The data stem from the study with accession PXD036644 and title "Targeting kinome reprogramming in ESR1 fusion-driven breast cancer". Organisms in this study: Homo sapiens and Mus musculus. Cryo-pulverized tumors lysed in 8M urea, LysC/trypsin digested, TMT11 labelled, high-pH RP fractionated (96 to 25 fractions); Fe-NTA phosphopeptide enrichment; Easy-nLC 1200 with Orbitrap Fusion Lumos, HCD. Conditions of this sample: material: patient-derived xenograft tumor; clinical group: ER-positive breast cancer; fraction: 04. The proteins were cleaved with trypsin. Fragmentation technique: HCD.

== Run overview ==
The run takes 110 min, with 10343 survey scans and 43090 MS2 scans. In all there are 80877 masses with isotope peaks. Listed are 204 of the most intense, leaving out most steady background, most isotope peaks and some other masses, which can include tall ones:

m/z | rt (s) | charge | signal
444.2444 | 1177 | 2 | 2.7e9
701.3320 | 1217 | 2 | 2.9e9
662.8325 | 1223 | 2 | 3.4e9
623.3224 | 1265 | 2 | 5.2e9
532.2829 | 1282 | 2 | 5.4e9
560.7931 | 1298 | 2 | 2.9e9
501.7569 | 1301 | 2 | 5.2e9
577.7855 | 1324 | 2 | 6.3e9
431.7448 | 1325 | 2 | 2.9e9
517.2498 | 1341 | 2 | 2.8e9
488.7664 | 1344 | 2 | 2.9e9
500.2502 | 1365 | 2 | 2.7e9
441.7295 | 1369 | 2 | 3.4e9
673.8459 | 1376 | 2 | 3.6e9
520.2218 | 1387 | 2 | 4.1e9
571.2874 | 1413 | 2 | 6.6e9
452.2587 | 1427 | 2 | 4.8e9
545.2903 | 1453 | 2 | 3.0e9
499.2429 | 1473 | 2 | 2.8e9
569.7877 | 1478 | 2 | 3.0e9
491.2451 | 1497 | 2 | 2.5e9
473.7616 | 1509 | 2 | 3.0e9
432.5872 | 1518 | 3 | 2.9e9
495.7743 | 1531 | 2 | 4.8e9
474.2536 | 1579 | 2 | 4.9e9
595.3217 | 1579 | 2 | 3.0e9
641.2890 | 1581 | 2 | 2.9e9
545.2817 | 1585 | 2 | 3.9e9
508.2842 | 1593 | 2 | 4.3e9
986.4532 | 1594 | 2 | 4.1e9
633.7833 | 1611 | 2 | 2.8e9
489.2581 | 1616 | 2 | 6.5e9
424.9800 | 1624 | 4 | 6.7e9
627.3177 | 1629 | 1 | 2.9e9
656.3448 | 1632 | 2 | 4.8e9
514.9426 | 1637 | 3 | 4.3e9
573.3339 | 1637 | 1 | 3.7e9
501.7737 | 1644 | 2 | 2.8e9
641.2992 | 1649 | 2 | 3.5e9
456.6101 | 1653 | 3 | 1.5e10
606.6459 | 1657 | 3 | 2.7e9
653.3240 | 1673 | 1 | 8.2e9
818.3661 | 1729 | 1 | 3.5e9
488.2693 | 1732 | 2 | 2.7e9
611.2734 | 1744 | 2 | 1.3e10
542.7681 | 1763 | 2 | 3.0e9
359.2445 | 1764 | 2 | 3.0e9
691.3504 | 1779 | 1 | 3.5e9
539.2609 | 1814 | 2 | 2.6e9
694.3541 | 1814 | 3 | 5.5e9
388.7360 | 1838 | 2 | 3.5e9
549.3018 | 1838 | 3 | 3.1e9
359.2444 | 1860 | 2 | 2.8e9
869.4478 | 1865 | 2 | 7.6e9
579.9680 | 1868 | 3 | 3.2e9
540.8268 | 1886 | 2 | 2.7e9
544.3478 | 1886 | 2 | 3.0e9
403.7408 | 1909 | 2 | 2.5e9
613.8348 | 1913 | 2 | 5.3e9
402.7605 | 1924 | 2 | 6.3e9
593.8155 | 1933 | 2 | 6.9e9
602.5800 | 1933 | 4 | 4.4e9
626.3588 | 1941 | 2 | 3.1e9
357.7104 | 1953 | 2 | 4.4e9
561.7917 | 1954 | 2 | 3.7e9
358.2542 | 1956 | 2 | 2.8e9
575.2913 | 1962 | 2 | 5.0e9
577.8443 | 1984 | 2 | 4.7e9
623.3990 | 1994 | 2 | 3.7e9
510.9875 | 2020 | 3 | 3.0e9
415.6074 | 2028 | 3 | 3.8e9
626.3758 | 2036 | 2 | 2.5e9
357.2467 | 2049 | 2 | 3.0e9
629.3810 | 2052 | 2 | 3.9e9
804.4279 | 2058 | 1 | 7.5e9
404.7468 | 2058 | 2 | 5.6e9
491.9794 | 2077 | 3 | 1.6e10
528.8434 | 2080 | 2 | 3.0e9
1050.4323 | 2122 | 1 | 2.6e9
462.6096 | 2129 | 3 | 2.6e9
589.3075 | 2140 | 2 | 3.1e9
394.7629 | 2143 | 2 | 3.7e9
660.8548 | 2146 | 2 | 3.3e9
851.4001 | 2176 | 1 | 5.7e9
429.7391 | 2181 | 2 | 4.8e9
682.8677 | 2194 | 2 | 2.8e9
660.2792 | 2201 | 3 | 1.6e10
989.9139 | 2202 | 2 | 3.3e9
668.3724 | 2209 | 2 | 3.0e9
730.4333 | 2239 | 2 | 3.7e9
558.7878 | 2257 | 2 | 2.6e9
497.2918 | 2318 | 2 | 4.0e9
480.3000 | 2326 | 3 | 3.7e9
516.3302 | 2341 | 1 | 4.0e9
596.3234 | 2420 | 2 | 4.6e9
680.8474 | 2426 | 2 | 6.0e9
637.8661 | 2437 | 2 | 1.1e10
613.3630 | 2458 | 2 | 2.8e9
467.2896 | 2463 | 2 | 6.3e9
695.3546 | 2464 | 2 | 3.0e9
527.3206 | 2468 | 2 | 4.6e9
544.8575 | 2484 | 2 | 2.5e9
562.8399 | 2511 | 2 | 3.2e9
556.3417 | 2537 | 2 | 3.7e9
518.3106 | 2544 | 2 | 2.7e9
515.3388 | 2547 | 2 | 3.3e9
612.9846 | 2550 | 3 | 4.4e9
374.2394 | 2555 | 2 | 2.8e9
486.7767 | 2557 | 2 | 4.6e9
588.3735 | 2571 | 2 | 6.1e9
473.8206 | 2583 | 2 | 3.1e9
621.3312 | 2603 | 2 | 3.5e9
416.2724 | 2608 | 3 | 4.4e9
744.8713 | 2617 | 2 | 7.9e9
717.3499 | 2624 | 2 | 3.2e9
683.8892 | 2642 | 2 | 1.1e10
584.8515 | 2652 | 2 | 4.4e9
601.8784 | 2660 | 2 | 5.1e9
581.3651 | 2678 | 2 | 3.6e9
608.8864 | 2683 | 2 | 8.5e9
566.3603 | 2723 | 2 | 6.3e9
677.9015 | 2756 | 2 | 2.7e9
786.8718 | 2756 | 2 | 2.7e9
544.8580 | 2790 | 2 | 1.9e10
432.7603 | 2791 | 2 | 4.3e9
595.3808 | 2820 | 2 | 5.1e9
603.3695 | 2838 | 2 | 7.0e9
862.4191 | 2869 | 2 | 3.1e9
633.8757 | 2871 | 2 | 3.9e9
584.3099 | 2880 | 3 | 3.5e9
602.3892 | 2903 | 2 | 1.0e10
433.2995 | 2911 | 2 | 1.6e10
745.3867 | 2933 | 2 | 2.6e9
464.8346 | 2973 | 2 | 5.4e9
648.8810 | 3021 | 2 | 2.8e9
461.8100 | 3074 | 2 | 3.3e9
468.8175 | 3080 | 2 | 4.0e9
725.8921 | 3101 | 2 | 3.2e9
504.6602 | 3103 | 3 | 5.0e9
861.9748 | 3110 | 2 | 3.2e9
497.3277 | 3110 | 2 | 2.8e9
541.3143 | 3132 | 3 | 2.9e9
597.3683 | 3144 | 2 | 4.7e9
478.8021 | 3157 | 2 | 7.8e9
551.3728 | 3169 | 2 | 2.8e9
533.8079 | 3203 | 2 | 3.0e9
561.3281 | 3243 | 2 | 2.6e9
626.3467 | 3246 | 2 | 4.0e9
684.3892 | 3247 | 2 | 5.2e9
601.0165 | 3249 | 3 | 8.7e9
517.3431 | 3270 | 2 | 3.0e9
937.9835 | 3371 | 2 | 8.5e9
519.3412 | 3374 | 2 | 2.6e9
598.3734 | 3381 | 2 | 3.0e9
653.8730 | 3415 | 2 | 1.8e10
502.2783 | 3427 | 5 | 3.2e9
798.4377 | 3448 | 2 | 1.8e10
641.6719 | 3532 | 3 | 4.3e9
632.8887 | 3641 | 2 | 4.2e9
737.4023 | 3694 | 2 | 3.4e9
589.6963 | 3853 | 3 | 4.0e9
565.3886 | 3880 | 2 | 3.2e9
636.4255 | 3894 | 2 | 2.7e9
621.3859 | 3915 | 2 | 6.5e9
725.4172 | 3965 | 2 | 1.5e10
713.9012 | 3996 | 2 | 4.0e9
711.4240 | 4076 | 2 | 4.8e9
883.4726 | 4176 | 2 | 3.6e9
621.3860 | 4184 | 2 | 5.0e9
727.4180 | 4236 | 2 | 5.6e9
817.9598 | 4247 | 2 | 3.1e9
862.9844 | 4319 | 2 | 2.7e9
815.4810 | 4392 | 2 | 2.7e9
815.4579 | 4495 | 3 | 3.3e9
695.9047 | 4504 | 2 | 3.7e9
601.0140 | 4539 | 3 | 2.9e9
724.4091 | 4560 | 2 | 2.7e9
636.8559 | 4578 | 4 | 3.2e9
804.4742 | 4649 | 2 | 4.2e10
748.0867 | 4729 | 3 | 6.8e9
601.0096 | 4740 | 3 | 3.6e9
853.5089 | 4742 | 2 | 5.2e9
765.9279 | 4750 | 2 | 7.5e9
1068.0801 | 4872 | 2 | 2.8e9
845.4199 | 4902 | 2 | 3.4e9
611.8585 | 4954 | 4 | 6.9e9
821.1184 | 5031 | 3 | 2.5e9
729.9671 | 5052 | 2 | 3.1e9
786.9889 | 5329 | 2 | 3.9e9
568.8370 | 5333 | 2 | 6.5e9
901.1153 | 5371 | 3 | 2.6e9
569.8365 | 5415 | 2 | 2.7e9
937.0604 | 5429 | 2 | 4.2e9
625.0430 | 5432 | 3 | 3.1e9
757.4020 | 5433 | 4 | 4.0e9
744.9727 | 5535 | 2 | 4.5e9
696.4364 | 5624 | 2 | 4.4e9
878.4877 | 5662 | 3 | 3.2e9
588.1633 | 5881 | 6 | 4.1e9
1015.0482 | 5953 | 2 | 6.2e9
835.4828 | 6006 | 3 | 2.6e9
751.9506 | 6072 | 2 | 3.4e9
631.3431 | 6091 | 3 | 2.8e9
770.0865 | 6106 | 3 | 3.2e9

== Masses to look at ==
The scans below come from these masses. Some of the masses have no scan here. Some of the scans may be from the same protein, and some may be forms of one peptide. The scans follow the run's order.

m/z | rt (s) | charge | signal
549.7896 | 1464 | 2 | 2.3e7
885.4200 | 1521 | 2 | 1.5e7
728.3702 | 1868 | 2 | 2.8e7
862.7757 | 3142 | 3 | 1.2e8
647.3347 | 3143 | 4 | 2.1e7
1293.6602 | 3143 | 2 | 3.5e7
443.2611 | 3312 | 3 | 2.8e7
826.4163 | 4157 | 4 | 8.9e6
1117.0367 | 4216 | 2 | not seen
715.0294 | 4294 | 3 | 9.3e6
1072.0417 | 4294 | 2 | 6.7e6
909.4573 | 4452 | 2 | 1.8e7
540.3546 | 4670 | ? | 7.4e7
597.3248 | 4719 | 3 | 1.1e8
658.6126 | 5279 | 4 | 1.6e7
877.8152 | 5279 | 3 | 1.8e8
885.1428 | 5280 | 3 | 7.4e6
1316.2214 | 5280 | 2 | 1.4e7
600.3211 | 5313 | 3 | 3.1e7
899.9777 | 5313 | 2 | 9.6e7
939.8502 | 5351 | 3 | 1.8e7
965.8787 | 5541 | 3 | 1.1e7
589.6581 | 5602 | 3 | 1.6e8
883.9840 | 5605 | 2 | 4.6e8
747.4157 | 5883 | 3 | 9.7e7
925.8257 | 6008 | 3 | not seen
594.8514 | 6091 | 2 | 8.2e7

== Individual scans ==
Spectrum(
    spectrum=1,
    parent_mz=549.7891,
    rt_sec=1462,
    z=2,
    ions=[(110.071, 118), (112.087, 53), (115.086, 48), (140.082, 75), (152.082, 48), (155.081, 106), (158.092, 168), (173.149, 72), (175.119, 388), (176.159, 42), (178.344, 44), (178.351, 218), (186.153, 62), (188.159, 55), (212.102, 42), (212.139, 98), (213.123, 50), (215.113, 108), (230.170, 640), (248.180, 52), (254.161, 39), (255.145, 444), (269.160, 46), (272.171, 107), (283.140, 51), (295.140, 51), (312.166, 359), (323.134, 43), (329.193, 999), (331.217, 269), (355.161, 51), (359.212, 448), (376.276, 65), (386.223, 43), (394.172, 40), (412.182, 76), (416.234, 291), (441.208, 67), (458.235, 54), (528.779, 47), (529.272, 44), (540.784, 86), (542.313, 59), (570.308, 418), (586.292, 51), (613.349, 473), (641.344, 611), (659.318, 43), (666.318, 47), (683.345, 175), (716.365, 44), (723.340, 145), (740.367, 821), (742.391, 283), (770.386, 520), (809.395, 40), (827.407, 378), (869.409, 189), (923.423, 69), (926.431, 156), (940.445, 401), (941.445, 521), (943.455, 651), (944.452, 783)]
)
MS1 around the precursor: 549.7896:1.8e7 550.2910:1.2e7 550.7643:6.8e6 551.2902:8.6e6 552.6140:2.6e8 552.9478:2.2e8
Peak assignments: y1 175.119 | y2 272.171 | y3 329.193 | y4 458.235 | y5 529.272 | y6 586.292 | y7 683.345 | y8 740.367 | b1 359.212 | b2 416.234 | b4 570.308 | b5 641.344 | b6 770.386 | b7 827.407 | y1-NH3 158.092 | y2-H2O 254.161 | y2-NH3 255.145 | y3-NH3 312.166 | y4-NH3 441.208 | y7-NH3 666.318 | y8-NH3 723.340 | b7-H2O 809.395 | a1 331.217 | a4 542.313 | a5 613.349 | a6 742.391 | precursor-H2O 2+ 540.784 | internal-GP 155.081 | internal-GPG 212.102 | internal-GPGA 283.140 | internal-PGAE 355.161 | internal-PGAEG 412.182 | imm. R-NH3 112.087 | tag ion 230.170
Potential peptides:
1) [TMT6plex]-EGPGAEGPR, probability 0.99

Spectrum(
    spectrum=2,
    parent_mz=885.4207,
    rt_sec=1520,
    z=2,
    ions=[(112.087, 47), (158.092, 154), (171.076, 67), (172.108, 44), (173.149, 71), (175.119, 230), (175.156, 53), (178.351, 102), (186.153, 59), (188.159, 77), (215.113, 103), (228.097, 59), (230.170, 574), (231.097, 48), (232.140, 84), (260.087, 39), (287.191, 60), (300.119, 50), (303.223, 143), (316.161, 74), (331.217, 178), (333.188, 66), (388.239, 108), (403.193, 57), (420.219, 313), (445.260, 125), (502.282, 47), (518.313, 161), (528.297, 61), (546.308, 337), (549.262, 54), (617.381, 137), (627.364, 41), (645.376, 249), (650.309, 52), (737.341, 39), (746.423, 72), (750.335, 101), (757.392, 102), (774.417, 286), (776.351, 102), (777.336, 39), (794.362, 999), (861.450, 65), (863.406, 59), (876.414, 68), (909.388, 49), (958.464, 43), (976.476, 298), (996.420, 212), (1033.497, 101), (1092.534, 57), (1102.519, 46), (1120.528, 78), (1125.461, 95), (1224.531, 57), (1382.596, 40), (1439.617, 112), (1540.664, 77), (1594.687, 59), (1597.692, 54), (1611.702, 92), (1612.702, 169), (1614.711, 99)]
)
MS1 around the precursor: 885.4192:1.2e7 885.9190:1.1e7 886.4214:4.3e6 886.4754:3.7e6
Peak assignments: y1 175.119 | y2 232.140 | y3 333.188 | y4 420.219 | y5 549.262 | y6 650.309 | y7 737.341 | y8 794.362 | y9 909.388 | y10 996.420 | y11 1125.461 | y12 1224.531 | y14 1382.596 | y15 1439.617 | b1 331.217 | b2 388.239 | b3 445.260 | b4 546.308 | b5 645.376 | b6 774.417 | b7 861.450 | b8 976.476 | b9 1033.497 | b10 1120.528 | y1-NH3 158.092 | y2-NH3 215.113 | y3-NH3 316.161 | y4-NH3 403.193 | y8-H2O 776.351 | y8-NH3 777.336 | b4-H2O 528.297 | b5-H2O 627.364 | b8-H2O 958.464 | b10-H2O 1102.519 | a1 303.223 | a4 518.313 | a5 617.381 | a6 746.423 | a10 1092.534 | precursor-H2O 2+ 876.414 | internal-TE 231.097 | internal-SDG 260.087 | imm. R-NH3 112.087 | tag ion 230.170
Potential peptides:
1) [TMT6plex]-TGGTVESDGSTESTGR, probability 0.99

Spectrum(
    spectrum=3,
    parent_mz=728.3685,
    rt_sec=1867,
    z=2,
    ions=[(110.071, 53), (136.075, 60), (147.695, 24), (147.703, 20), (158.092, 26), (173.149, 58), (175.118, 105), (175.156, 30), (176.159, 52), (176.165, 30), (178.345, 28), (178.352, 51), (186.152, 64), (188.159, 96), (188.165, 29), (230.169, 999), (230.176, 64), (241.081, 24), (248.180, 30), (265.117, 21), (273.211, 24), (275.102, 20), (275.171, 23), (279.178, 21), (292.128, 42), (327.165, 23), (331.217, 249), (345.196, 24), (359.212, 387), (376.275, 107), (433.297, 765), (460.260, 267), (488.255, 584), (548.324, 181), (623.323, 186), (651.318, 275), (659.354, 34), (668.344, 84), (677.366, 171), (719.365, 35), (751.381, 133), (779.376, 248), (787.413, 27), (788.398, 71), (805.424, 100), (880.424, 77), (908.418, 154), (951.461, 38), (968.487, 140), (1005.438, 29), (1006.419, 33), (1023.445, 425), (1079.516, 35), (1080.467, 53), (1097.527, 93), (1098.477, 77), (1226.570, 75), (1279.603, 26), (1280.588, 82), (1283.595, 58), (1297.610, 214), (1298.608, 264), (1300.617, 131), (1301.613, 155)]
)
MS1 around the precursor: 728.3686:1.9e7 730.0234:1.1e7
Peak assignments: y1 376.275 | y2 433.297 | y3 548.324 | y4 677.366 | y5 805.424 | y6 968.487 | y7 1097.527 | b1 359.212 | b2 488.255 | b3 651.318 | b4 779.376 | b5 908.418 | b6 1023.445 | b7 1080.467 | y4-H2O 659.354 | y5-H2O 787.413 | y5-NH3 788.398 | y6-NH3 951.461 | y7-H2O 1079.516 | b6-H2O 1005.438 | b6-NH3 1006.419 | a1 331.217 | a2 460.260 | a3 623.323 | a4 751.381 | a5 880.424 | precursor-H2O 2+ 719.365 | internal-YQ 292.128 | imm. Y 136.075 | tag ion 230.169
Potential peptides:
1) [TMT6plex]-EEYQEDGK[TMT6plex], probability 0.99

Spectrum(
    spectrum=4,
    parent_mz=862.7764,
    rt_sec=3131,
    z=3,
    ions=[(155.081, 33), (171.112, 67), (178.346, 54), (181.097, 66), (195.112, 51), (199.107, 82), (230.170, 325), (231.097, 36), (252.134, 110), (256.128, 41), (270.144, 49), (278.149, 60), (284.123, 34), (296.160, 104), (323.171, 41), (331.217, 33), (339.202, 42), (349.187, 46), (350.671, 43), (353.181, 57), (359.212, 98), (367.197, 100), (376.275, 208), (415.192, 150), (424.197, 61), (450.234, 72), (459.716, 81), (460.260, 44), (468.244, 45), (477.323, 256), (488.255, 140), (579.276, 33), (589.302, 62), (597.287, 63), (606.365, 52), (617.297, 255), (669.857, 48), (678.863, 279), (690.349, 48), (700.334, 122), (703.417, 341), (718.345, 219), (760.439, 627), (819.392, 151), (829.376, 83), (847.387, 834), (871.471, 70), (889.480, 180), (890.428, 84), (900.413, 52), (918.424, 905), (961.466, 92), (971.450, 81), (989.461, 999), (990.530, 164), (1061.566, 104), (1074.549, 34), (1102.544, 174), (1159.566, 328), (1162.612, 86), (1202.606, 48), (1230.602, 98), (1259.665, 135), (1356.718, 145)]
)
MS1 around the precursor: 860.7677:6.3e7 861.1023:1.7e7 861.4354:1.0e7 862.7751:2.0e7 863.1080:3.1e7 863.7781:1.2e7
Peak assignments: y1 376.275 | y2 477.323 | y3 606.365 | y4 703.417 | y5 760.439 | y6 889.480 | y7 990.530 | y8 1061.566 | y9 1162.612 | y10 1259.665 | y11 1356.718 | y11 2+ 678.863 | b1 359.212 | b2 488.255 | b3 617.297 | b4 718.345 | b5 847.387 | b6 918.424 | b7 989.461 | b8 1102.544 | b9 1159.566 | b10 1230.602 | y6-H2O 871.471 | y11-H2O 2+ 669.857 | b4-H2O 700.334 | b5-H2O 829.376 | b6-H2O 900.413 | b7-H2O 971.450 | a1 331.217 | a2 460.260 | a3 589.302 | a4 690.349 | a5 819.392 | a6 890.428 | a7 961.466 | a8 1074.549 | a10 1202.606 | internal-GP 155.081 | internal-IG 171.112 | internal-PT-H2O 181.097 | internal-PP 195.112 | internal-PT 199.107 | internal-ET 231.097 | internal-PTA-H2O 252.134 | internal-PTA 270.144 | internal-PPT-H2O 278.149 | internal-EGP 284.123 | internal-PPT 296.160 | internal-GAPP 323.171 | internal-IGAP 339.202 | internal-APPT 367.197 | internal-PPTAT 468.244 | internal-PPTATE 597.287 | tag ion 230.170
Potential peptides:
1) [TMT6plex]-EEETEAAIGAPPTATEGPETK[TMT6plex], probability 0.99

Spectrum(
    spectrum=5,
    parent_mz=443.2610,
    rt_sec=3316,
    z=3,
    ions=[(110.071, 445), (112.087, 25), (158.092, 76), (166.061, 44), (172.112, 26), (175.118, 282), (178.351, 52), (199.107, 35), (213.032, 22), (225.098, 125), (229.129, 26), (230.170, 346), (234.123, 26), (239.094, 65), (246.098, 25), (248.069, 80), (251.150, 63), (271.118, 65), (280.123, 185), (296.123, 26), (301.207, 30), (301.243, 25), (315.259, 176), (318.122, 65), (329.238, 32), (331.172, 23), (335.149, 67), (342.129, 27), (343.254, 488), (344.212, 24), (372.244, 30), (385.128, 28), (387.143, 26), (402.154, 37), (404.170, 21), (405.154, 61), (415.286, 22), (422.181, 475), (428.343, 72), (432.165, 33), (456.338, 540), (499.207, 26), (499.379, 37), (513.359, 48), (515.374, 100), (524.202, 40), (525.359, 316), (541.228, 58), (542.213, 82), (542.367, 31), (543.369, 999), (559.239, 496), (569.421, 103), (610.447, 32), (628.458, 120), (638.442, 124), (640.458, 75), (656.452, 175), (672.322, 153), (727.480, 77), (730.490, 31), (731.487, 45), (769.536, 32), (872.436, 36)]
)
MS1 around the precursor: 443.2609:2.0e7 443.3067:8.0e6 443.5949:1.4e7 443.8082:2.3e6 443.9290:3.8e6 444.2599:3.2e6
Peak assignments: y1 175.118 | y2 335.149 | y3 422.181 | y4 559.239 | y4 2+ 280.123 | y5 672.322 | y7 872.436 | b1 343.254 | b2 456.338 | b3 543.369 | b4 656.452 | b5 769.536 | y1-NH3 158.092 | y2-NH3 318.122 | y3-H2O 404.170 | y3-NH3 405.154 | y4-H2O 541.228 | y4-NH3 542.213 | y4-H2O 2+ 271.118 | b3-H2O 525.359 | b4-H2O 638.442 | a1 315.259 | a2 428.343 | a3 515.374 | a4 628.458 | internal-HS 225.098 | internal-SC[Carbamidomethyl] 248.069 | internal-IH 251.150 | internal-HSC[Carbamidomethyl] 385.128 | imm. H 110.071 | imm. R-NH3 112.087 | tag ion 230.170
Potential peptides:
1) [TMT6plex]-LISIIHSC[Carbamidomethyl]R, probability 0.99

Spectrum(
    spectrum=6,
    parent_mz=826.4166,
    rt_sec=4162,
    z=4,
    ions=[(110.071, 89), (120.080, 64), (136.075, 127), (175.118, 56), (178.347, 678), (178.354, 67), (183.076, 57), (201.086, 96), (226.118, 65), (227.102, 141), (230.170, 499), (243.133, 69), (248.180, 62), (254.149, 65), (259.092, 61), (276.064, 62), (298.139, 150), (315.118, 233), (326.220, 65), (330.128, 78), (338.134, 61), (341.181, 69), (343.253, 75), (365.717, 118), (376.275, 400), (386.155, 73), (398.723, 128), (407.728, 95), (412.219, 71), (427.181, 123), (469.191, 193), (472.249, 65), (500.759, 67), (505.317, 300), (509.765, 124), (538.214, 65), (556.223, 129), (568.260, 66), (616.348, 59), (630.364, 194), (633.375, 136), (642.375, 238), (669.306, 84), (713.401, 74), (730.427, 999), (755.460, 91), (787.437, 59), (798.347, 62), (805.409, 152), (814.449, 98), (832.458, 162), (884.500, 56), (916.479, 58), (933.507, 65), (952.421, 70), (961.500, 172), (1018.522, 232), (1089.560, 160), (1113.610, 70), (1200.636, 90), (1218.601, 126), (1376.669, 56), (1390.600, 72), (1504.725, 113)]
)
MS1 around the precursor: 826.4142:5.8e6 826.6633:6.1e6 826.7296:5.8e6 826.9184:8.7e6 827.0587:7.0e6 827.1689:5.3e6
Peak assignments: y1 376.275 | y2 505.317 | y3 633.375 | y4 730.427 | y4 2+ 365.717 | b1 343.253 | b4 630.364 | b6 832.458 | b7 961.500 | b8 1018.522 | b9 1089.560 | b10 1218.601 | b12 1376.669 | b13 1504.725 | y3-NH3 616.348 | b5-H2O 713.401 | b6-H2O 814.449 | a7 933.507 | internal-AE-H2O 183.076 | internal-AE 201.086 | internal-QP 226.118 | internal-PE 227.102 | internal-EL 243.133 | internal-EE 259.092 | internal-PEA 298.139 | internal-EAE 330.128 | internal-PEAE 427.181 | internal-PEAEE 556.223 | internal-PEAEEL 669.306 | tag ion 230.170
Potential peptides:
1) [TMT6plex]-IGTETTEGAESAQPEAEELEATVPQEK[TMT6plex], probability 0.99

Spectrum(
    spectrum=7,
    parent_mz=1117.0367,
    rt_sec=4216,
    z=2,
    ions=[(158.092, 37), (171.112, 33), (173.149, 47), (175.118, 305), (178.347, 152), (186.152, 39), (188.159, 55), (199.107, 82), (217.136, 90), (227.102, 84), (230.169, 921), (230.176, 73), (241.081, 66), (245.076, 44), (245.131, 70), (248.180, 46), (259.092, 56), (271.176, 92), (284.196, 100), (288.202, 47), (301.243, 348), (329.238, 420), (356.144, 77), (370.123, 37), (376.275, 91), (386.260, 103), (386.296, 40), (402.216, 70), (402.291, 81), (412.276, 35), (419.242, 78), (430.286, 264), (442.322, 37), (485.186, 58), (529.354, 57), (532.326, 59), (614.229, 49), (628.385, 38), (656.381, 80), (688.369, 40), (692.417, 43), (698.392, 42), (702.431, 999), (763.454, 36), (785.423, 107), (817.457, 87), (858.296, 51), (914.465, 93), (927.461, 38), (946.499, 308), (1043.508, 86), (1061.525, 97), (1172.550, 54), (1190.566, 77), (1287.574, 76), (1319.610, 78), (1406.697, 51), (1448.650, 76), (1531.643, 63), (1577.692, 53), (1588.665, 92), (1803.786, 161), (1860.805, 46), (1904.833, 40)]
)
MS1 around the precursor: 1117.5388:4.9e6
Peak assignments: y1 175.118 | y2 288.202 | y3 419.242 | y4 532.326 | y6 702.431 | y7 817.457 | y8 946.499 | y9 1061.525 | y10 1190.566 | y11 1319.610 | y12 1448.650 | y13 1577.692 | y15 1803.786 | y16 1904.833 | b1 329.238 | b2 430.286 | b4 656.381 | b5 785.423 | b6 914.465 | b7 1043.508 | b8 1172.550 | b9 1287.574 | b11 1531.643 | b12 1588.665 | y1-NH3 158.092 | y2-NH3 271.176 | y3-NH3 402.216 | y5-NH3 628.385 | b2-H2O 412.276 | a1 301.243 | a2 402.291 | internal-GI 171.112 | internal-TP 199.107 | internal-IM-CO 217.136 | internal-PE 227.102 | internal-EE-H2O 241.081 | internal-ED 245.076 | internal-IM 245.131 | internal-EE 259.092 | internal-GII 284.196 | internal-PEE 356.144 | internal-PEEE 485.186 | internal-PEEEE 614.229 | tag ion 230.169
Potential peptides:
1) [TMT6plex]-VTPEEEEEDEDGIIMIR, probability 0.99

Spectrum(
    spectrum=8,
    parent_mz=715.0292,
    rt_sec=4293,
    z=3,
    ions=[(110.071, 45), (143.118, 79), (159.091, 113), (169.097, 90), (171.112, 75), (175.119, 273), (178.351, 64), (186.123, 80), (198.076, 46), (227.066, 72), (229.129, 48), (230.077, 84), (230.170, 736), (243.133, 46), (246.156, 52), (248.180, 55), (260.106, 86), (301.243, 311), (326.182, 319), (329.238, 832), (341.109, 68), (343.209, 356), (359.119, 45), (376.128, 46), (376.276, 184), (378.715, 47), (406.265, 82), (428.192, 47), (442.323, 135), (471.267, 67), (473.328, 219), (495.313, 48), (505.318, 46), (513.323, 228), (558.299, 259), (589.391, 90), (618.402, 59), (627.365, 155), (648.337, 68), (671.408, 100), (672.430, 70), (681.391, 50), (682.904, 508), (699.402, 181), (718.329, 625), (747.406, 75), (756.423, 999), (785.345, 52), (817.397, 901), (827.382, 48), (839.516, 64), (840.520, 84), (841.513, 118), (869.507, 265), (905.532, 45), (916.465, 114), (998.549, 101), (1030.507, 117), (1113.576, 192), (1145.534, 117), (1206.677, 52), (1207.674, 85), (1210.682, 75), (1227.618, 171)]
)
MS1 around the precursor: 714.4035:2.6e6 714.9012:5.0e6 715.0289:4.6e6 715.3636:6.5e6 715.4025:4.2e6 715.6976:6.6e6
Peak assignments: y1 175.119 | y2 246.156 | y3 343.209 | y4 471.267 | y5 558.299 | y6 718.329 | y7 817.397 | y8 916.465 | y9 1030.507 | y10 1145.534 | b1 329.238 | b3 513.323 | b4 699.402 | b5 756.423 | b6 869.507 | b7 998.549 | b8 1113.576 | b9 1227.618 | y2-NH3 229.129 | y3-NH3 326.182 | b3-H2O 495.313 | b4-H2O 681.391 | a1 301.243 | a4 671.408 | a6 841.513 | internal-GL-CO 143.118 | internal-PA 169.097 | internal-GL 171.112 | internal-DN 230.077 | internal-LE 243.133 | internal-VC[Carbamidomethyl] 260.106 | internal-EDN-H2O 341.109 | internal-EDN 359.119 | internal-C[Carbamidomethyl]SQ 376.128 | internal-PSWG 428.192 | imm. W 159.091 | tag ion 230.170
Potential peptides:
1) [TMT6plex]-VPSWGLEDNVVC[Carbamidomethyl]SQPAR, probability 0.99

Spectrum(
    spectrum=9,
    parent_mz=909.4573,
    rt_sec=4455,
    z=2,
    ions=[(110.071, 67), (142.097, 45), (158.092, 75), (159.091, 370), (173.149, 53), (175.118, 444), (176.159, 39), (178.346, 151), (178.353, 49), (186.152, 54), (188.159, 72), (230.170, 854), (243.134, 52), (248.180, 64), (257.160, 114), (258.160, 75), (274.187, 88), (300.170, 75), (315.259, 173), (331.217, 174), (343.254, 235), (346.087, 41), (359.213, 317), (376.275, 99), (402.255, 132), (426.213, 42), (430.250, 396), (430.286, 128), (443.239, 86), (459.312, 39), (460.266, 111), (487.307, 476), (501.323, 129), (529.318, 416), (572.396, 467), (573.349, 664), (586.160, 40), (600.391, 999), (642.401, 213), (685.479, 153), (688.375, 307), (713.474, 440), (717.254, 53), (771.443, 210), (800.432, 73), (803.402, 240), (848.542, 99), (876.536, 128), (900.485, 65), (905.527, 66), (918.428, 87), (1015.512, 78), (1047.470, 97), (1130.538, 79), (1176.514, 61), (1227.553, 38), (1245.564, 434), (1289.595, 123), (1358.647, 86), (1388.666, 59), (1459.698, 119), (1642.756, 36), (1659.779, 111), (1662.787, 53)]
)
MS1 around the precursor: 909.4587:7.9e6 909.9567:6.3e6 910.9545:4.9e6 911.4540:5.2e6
Peak assignments: y1 175.118 | y2 274.187 | y3 460.266 | y4 573.349 | y5 688.375 | y6 803.402 | y7 918.428 | y8 1047.470 | y9 1176.514 | y10 1289.595 | y11 1388.666 | y12 1459.698 | b1 359.213 | b2 430.250 | b3 529.318 | b4 642.401 | b5 771.443 | b6 900.485 | b7 1015.512 | b8 1130.538 | b9 1245.564 | b10 1358.647 | y1-NH3 158.092 | y2-NH3 257.160 | y3-NH3 443.239 | b9-H2O 1227.553 | a1 331.217 | a2 402.255 | a3 501.323 | internal-LE 243.134 | internal-LW 300.170 | internal-DDD 346.087 | imm. W 159.091 | tag ion 230.170
Potential peptides:
1) [TMT6plex]-EAVLEEDDDLWVR, probability 0.99

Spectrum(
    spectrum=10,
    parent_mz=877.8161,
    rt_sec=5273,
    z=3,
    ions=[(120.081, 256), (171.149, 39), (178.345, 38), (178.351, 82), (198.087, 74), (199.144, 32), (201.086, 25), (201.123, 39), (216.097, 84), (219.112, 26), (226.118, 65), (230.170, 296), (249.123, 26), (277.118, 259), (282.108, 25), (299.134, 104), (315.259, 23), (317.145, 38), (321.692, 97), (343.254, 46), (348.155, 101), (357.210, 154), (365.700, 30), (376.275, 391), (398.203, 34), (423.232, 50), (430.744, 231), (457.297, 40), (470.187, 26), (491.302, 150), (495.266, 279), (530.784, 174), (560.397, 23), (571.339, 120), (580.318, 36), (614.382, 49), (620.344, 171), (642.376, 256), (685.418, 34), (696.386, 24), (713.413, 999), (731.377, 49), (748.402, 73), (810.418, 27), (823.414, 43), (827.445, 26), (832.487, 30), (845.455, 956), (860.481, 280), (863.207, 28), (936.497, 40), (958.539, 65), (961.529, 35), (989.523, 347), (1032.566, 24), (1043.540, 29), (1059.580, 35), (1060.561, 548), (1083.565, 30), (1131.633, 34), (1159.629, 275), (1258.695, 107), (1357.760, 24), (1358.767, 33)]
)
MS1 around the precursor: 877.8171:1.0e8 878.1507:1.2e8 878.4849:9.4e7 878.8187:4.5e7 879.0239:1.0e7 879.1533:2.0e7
Peak assignments: y1 376.275 | y2 491.302 | y3 620.344 | y4 748.402 | y5 845.455 | y5 2+ 423.232 | y6 958.539 | y7 1059.580 | b1 343.254 | b2 457.297 | b3 571.339 | b4 642.376 | b5 713.413 | b6 860.481 | b7 989.523 | b8 1060.561 | b9 1159.629 | b10 1258.695 | b11 1357.760 | y4-NH3 731.377 | y4-H2O 2+ 365.700 | y5-H2O 827.445 | b5-NH3 696.386 | b8-NH3 1043.540 | a1 315.259 | a4 614.382 | a5 685.418 | a6 832.487 | a7 961.529 | a8 1032.566 | a9 1131.633 | internal-VV-CO 171.149 | internal-TN-H2O 198.087 | internal-VV 199.144 | internal-EA 201.086 | internal-VT 201.123 | internal-TN 216.097 | internal-AF 219.112 | internal-PQ 226.118 | internal-FE-CO 249.123 | internal-FE 277.118 | internal-TNT-H2O 299.134 | internal-TNT 317.145 | internal-AFE 348.155 | internal-PQED 470.187 | imm. F 120.081 | tag ion 230.170 | b11 M+1 1358.767
Potential peptides:
1) [TMT6plex]-INNAAFEAVVVTNTIPQEDK[TMT6plex], probability 0.99

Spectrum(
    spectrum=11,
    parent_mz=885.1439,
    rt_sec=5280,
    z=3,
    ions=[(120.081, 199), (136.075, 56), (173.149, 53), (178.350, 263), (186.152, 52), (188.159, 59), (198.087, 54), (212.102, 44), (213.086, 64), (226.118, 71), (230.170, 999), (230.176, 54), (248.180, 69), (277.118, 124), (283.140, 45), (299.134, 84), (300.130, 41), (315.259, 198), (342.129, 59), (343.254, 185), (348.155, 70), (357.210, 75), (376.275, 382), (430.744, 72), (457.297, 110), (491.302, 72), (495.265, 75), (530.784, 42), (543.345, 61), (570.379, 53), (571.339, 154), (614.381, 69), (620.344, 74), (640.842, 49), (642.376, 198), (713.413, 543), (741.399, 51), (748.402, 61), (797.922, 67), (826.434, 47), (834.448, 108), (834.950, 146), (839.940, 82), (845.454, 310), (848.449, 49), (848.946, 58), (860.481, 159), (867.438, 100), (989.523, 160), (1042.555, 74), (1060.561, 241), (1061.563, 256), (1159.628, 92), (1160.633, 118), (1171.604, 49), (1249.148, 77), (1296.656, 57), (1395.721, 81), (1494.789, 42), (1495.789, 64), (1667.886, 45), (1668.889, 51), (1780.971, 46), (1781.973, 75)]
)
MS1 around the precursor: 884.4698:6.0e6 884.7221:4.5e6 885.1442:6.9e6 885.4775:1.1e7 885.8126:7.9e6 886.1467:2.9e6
Peak assignments: -
Potential peptides: unknown

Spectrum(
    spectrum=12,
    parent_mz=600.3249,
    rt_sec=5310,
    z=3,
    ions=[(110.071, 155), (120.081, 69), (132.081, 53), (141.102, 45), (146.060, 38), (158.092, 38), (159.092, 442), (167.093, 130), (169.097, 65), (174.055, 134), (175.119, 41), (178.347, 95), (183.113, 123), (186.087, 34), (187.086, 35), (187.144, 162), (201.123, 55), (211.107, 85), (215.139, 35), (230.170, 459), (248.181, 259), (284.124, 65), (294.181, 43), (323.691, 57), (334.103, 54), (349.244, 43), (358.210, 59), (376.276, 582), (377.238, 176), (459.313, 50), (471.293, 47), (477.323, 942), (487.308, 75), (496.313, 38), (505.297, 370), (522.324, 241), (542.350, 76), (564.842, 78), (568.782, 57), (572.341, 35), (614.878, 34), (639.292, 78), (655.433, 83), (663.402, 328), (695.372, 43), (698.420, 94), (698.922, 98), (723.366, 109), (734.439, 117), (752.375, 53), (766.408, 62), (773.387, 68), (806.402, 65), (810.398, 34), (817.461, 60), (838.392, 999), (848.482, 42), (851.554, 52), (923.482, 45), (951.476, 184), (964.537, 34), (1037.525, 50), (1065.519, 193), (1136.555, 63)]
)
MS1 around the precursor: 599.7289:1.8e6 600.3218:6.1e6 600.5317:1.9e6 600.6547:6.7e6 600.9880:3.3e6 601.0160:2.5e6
Peak assignments: y1 376.276 | y2 477.323 | y3 663.402 | y4 734.439 | y5 848.482 | b1 377.238 | b2 505.297 | b3 723.366 | b4 838.392 | b5 951.476 | b6 1065.519 | b7 1136.555 | y2-H2O 459.313 | y3-NH3 2+ 323.691 | a1 349.244 | a3 695.372 | a4 810.398 | a5 923.482 | a6 1037.525 | internal-NA-CO 158.092 | internal-NA 186.087 | internal-W[Dioxidation]D 334.103 | imm. F 120.081 | imm. W 159.092 | tag ion 230.170
Potential peptides:
1) [TMT6plex]-FQW[Dioxidation]DLNAWTK[TMT6plex], probability 0.90

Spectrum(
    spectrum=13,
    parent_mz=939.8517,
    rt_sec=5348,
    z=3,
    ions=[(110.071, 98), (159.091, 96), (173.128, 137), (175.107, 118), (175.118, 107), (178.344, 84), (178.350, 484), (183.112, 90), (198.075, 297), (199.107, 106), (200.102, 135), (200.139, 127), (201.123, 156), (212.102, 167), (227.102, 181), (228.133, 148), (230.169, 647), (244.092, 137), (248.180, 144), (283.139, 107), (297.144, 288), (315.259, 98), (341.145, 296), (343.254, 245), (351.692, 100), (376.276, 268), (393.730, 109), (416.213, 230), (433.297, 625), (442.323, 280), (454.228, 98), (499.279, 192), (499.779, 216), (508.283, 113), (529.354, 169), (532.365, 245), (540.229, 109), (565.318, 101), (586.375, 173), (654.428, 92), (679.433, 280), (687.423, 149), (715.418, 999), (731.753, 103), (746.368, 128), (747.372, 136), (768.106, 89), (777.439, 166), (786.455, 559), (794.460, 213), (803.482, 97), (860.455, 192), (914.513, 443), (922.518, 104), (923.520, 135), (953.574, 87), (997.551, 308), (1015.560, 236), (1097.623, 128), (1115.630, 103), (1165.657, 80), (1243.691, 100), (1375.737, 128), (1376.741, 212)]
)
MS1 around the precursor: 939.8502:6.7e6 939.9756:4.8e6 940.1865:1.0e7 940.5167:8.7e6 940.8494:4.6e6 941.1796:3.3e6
Peak assignments: y1 376.276 | y2 433.297 | y3 532.365 | y4 679.433 | y5 794.460 | y6 922.518 | y10 1375.737 | b1 343.254 | b2 442.323 | b3 529.354 | b4 586.375 | b5 715.418 | b6 786.455 | b7 914.513 | b8 1015.560 | y5-NH3 777.439 | b8-H2O 997.551 | a1 315.259 | a5 687.423 | internal-TV-CO 173.128 | internal-TV-H2O 183.112 | internal-TP 199.107 | internal-AQ 200.102 | internal-VQ-CO 200.139 | internal-TV 201.123 | internal-PE 227.102 | internal-VQ 228.133 | internal-EN 244.092 | internal-PEN 341.145 | internal-PENL 454.228 | tag ion 230.169 | y10 M+1 1376.741
Potential peptides:
1) [TMT6plex]-IVSGEAQTVQVTPENLQDFVGK[TMT6plex], probability 0.99

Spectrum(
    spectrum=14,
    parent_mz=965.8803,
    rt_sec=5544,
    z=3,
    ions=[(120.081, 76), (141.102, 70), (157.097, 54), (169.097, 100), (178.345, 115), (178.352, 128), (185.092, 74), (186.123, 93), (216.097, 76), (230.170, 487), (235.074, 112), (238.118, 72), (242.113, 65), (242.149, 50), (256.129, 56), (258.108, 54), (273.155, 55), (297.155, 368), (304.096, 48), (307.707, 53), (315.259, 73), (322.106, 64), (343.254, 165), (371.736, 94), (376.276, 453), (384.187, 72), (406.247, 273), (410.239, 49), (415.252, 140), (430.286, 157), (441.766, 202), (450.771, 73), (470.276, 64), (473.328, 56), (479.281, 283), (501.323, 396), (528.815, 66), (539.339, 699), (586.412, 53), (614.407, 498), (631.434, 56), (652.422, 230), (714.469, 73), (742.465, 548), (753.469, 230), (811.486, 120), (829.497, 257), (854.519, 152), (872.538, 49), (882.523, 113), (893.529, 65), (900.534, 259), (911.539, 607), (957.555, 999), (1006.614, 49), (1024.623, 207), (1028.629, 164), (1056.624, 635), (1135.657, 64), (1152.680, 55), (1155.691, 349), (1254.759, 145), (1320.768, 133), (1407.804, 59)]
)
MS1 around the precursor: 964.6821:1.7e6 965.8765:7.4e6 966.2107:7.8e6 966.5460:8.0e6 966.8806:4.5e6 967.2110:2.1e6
Peak assignments: y1 376.276 | y2 539.339 | y3 652.422 | y4 753.469 | y5 854.519 | y6 911.539 | y7 1024.623 | y8 1152.680 | y10 1320.768 | y11 1407.804 | b1 343.254 | b2 430.286 | b3 501.323 | b4 614.407 | b5 742.465 | b6 829.497 | b7 900.534 | b8 957.555 | b9 1056.624 | b10 1155.691 | b11 1254.759 | y6-H2O 893.529 | y7-H2O 1006.614 | y8-NH3 1135.657 | b6-H2O 811.486 | b7-H2O 882.523 | a1 315.259 | a3 473.328 | a4 586.412 | a5 714.469 | a7 872.538 | a9 1028.629 | internal-PA-CO 141.102 | internal-GV 157.097 | internal-PA 169.097 | internal-SP 185.092 | internal-QS 216.097 | internal-SM[Oxidation] 235.074 | internal-SPA-H2O 238.118 | internal-LQ 242.149 | internal-SPA 256.129 | internal-PAQ 297.155 | internal-SM[Oxidation]S-H2O 304.096 | internal-SM[Oxidation]S 322.106 | internal-SPAQ 384.187 | internal-PAQL 410.239 | tag ion 230.170
Potential peptides:
1) [TMT6plex]-ISALQSAGVVVSM[Oxidation]SPAQLGTTIYK[TMT6plex], probability 0.99

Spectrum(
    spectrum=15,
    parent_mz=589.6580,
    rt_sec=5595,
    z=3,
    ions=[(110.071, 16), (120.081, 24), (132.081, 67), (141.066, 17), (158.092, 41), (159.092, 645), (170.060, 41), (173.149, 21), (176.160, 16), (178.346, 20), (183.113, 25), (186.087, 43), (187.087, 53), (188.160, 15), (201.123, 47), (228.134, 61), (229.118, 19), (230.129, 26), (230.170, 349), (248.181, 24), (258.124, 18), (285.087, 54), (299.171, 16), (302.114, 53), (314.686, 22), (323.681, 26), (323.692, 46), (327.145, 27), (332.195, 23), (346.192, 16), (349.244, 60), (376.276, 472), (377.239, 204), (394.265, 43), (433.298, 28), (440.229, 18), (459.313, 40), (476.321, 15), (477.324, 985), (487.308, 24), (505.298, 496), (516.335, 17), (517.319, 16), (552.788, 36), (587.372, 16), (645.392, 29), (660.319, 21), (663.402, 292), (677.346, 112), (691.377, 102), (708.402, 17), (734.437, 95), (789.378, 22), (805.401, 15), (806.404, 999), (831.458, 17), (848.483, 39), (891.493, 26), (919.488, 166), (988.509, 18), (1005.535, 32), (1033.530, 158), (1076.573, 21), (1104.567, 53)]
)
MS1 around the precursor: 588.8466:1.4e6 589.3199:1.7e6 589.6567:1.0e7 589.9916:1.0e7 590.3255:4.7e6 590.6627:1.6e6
Relative to scan 12, the neutral mass is about 32.00 Da lighter. The peaks in common include scan 12's b1, b2, y1, y2, y3, y4 and y5. Moved by the same mass: that scan's b3 to 691.377, b4 to 806.404, b5 to 919.488, b6 to 1033.530, b7 to 1104.567.
Peak assignments: y1 376.276 | y2 477.324 | y3 663.402 | y4 734.437 | y5 848.483 | b1 377.239 | b2 505.298 | b3 691.377 | b4 806.404 | b5 919.488 | b6 1033.530 | b7 1104.567 | y2-H2O 459.313 | y3-H2O 645.392 | y3-NH3 2+ 323.692 | y5-NH3 831.458 | b4-NH3 789.378 | a1 349.244 | a5 891.493 | a6 1005.535 | a7 1076.573 | internal-NA-CO 158.092 | internal-NA 186.087 | internal-DL-CO 201.123 | internal-LN 228.134 | internal-DL 229.118 | internal-AW-CO 230.129 | internal-AW 258.124 | internal-LNA 299.171 | internal-WD 302.114 | imm. F 120.081 | imm. W 159.092 | tag ion 230.170
Potential peptides:
1) [TMT6plex]-FQWDLNAWTK[TMT6plex], probability 0.99

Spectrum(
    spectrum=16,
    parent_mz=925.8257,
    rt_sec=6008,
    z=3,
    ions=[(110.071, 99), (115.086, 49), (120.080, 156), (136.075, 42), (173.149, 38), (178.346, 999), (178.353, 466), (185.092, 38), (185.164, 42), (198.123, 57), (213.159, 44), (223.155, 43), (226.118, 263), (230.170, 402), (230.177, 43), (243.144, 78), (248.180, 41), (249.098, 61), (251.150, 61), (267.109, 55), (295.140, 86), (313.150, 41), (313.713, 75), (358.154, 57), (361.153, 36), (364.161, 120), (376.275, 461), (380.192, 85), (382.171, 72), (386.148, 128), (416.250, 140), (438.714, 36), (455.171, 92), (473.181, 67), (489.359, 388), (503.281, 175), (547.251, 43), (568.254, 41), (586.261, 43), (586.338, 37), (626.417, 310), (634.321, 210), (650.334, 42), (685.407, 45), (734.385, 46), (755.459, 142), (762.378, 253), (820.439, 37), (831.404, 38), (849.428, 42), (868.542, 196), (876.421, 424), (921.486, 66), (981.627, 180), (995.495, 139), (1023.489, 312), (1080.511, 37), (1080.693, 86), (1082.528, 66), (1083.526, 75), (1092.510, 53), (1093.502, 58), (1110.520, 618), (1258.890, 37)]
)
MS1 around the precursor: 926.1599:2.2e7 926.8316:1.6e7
Peak assignments: y1 376.275 | y2 489.359 | y3 626.417 | y3 2+ 313.713 | y4 755.459 | y5 868.542 | y6 981.627 | y7 1080.693 | b1 416.250 | b2 503.281 | b3 634.321 | b4 762.378 | b5 876.421 | b6 1023.489 | b7 1110.520 | b7-H2O 1092.510 | b7-NH3 1093.502 | a4 734.385 | a6 995.495 | a7 1082.528 | internal-SP 185.092 | internal-IV-CO 185.164 | internal-PQ-CO 198.123 | internal-IV 213.159 | internal-HL-CO 223.155 | internal-PQ 226.118 | internal-EH-H2O 249.098 | internal-HL 251.150 | internal-EH 267.109 | internal-SPQ-H2O 295.140 | internal-SPQ 313.150 | internal-C[Carbamidomethyl]SI 361.153 | internal-LEH 380.192 | internal-PQC[Carbamidomethyl] 386.148 | internal-SPQC[Carbamidomethyl] 473.181 | internal-PQC[Carbamidomethyl]SI 586.261 | imm. H 110.071 | imm. F 120.080 | tag ion 230.170 | a7 M+1 1083.526
Potential peptides:
1) [TMT6plex]-WSMQNFSPQC[Carbamidomethyl]SIVLLEHLK[TMT6plex], probability 0.99

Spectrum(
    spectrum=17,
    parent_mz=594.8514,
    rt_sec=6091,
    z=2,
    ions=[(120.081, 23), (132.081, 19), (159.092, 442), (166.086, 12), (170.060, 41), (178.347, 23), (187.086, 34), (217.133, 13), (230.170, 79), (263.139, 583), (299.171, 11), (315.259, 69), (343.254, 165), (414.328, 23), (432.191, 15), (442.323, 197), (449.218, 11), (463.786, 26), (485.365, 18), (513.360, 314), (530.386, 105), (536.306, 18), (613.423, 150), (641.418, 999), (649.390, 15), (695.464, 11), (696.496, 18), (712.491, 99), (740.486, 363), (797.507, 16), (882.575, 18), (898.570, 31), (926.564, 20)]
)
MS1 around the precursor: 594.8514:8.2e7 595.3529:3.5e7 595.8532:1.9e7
Peak assignments: y1 166.086 | y2 263.139 | y3 449.218 | b1 343.254 | b2 442.323 | b3 513.360 | b4 641.418 | b5 740.486 | b6 926.564 | a1 315.259 | a2 414.328 | a3 485.365 | a4 613.423 | a5 712.491 | a6 898.570 | internal-VAQ 299.171 | imm. F 120.081 | imm. W 159.092 | tag ion 230.170
Potential peptides:
1) [TMT6plex]-IVAQVWPF, probability 0.99

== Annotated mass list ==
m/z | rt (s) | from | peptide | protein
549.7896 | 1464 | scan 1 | [TMT6plex]-EGPGAEGPR | TRIM28
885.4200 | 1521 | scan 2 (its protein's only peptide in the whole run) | [TMT6plex]-TGGTVESDGSTESTGR | TNRC6A (rests on one peptide)
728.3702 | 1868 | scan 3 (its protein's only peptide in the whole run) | [TMT6plex]-EEYQEDGK[TMT6plex] | Ano10 (rests on one peptide)
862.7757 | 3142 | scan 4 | [TMT6plex]-EEETEAAIGAPPTATEGPETK[TMT6plex] | TRIM28
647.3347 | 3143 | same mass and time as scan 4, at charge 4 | [TMT6plex]-EEETEAAIGAPPTATEGPETK[TMT6plex] | TRIM28
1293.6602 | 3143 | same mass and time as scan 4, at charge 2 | [TMT6plex]-EEETEAAIGAPPTATEGPETK[TMT6plex] | TRIM28
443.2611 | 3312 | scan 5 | [TMT6plex]-LISIIHSC[Carbamidomethyl]R | Esyt1
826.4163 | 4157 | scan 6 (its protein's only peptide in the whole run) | [TMT6plex]-IGTETTEGAESAQPEAEELEATVPQEK[TMT6plex] | AMPH (rests on one peptide)
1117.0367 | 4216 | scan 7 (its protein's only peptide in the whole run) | [TMT6plex]-VTPEEEEEDEDGIIMIR | Slc9a1 (rests on one peptide)
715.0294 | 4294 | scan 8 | [TMT6plex]-VPSWGLEDNVVC[Carbamidomethyl]SQPAR | TAX1BP1
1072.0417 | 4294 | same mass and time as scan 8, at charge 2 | [TMT6plex]-VPSWGLEDNVVC[Carbamidomethyl]SQPAR | TAX1BP1
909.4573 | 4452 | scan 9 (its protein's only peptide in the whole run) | [TMT6plex]-EAVLEEDDDLWVR | Stxbp3 (rests on one peptide)
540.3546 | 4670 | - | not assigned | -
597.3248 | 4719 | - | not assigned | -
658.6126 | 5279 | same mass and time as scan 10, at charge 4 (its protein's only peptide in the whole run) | [TMT6plex]-INNAAFEAVVVTNTIPQEDK[TMT6plex] | PRPS2 (rests on one peptide)
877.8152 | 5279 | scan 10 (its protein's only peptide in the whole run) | [TMT6plex]-INNAAFEAVVVTNTIPQEDK[TMT6plex] | PRPS2 (rests on one peptide)
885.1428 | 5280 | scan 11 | not assigned | -
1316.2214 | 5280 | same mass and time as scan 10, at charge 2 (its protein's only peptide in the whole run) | [TMT6plex]-INNAAFEAVVVTNTIPQEDK[TMT6plex] | PRPS2 (rests on one peptide)
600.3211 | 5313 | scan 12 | [TMT6plex]-FQW[Dioxidation]DLNAWTK[TMT6plex] | TRIM28
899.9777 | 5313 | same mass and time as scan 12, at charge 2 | [TMT6plex]-FQW[Dioxidation]DLNAWTK[TMT6plex] | TRIM28
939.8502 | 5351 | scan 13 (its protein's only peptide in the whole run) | [TMT6plex]-IVSGEAQTVQVTPENLQDFVGK[TMT6plex] | Lonp1 (rests on one peptide)
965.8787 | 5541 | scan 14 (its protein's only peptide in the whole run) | [TMT6plex]-ISALQSAGVVVSM[Oxidation]SPAQLGTTIYK[TMT6plex] | SUCLG1 (rests on one peptide)
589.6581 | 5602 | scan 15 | [TMT6plex]-FQWDLNAWTK[TMT6plex] | TRIM28
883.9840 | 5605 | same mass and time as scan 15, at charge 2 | [TMT6plex]-FQWDLNAWTK[TMT6plex] | TRIM28
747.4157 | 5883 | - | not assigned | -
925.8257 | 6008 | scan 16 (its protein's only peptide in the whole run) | [TMT6plex]-WSMQNFSPQC[Carbamidomethyl]SIVLLEHLK[TMT6plex] | NOL9 (rests on one peptide)
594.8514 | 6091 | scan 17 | [TMT6plex]-IVAQVWPF | Esyt1

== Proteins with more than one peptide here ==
- Scans 1, 4, 12 and 15: 3 peptides of Transcription intermediary factor 1-beta (TRIM28, Q13263, Homo sapiens). These scans cover residues 391-400, 555-575 and 583-591 of its 835 residues.
- Scans 5 and 17: 2 peptides of Extended synaptotagmin-1 (Esyt1, Q3U7R1, Mus musculus). These scans cover residues 135-142 and 976-984 of its 1092 residues.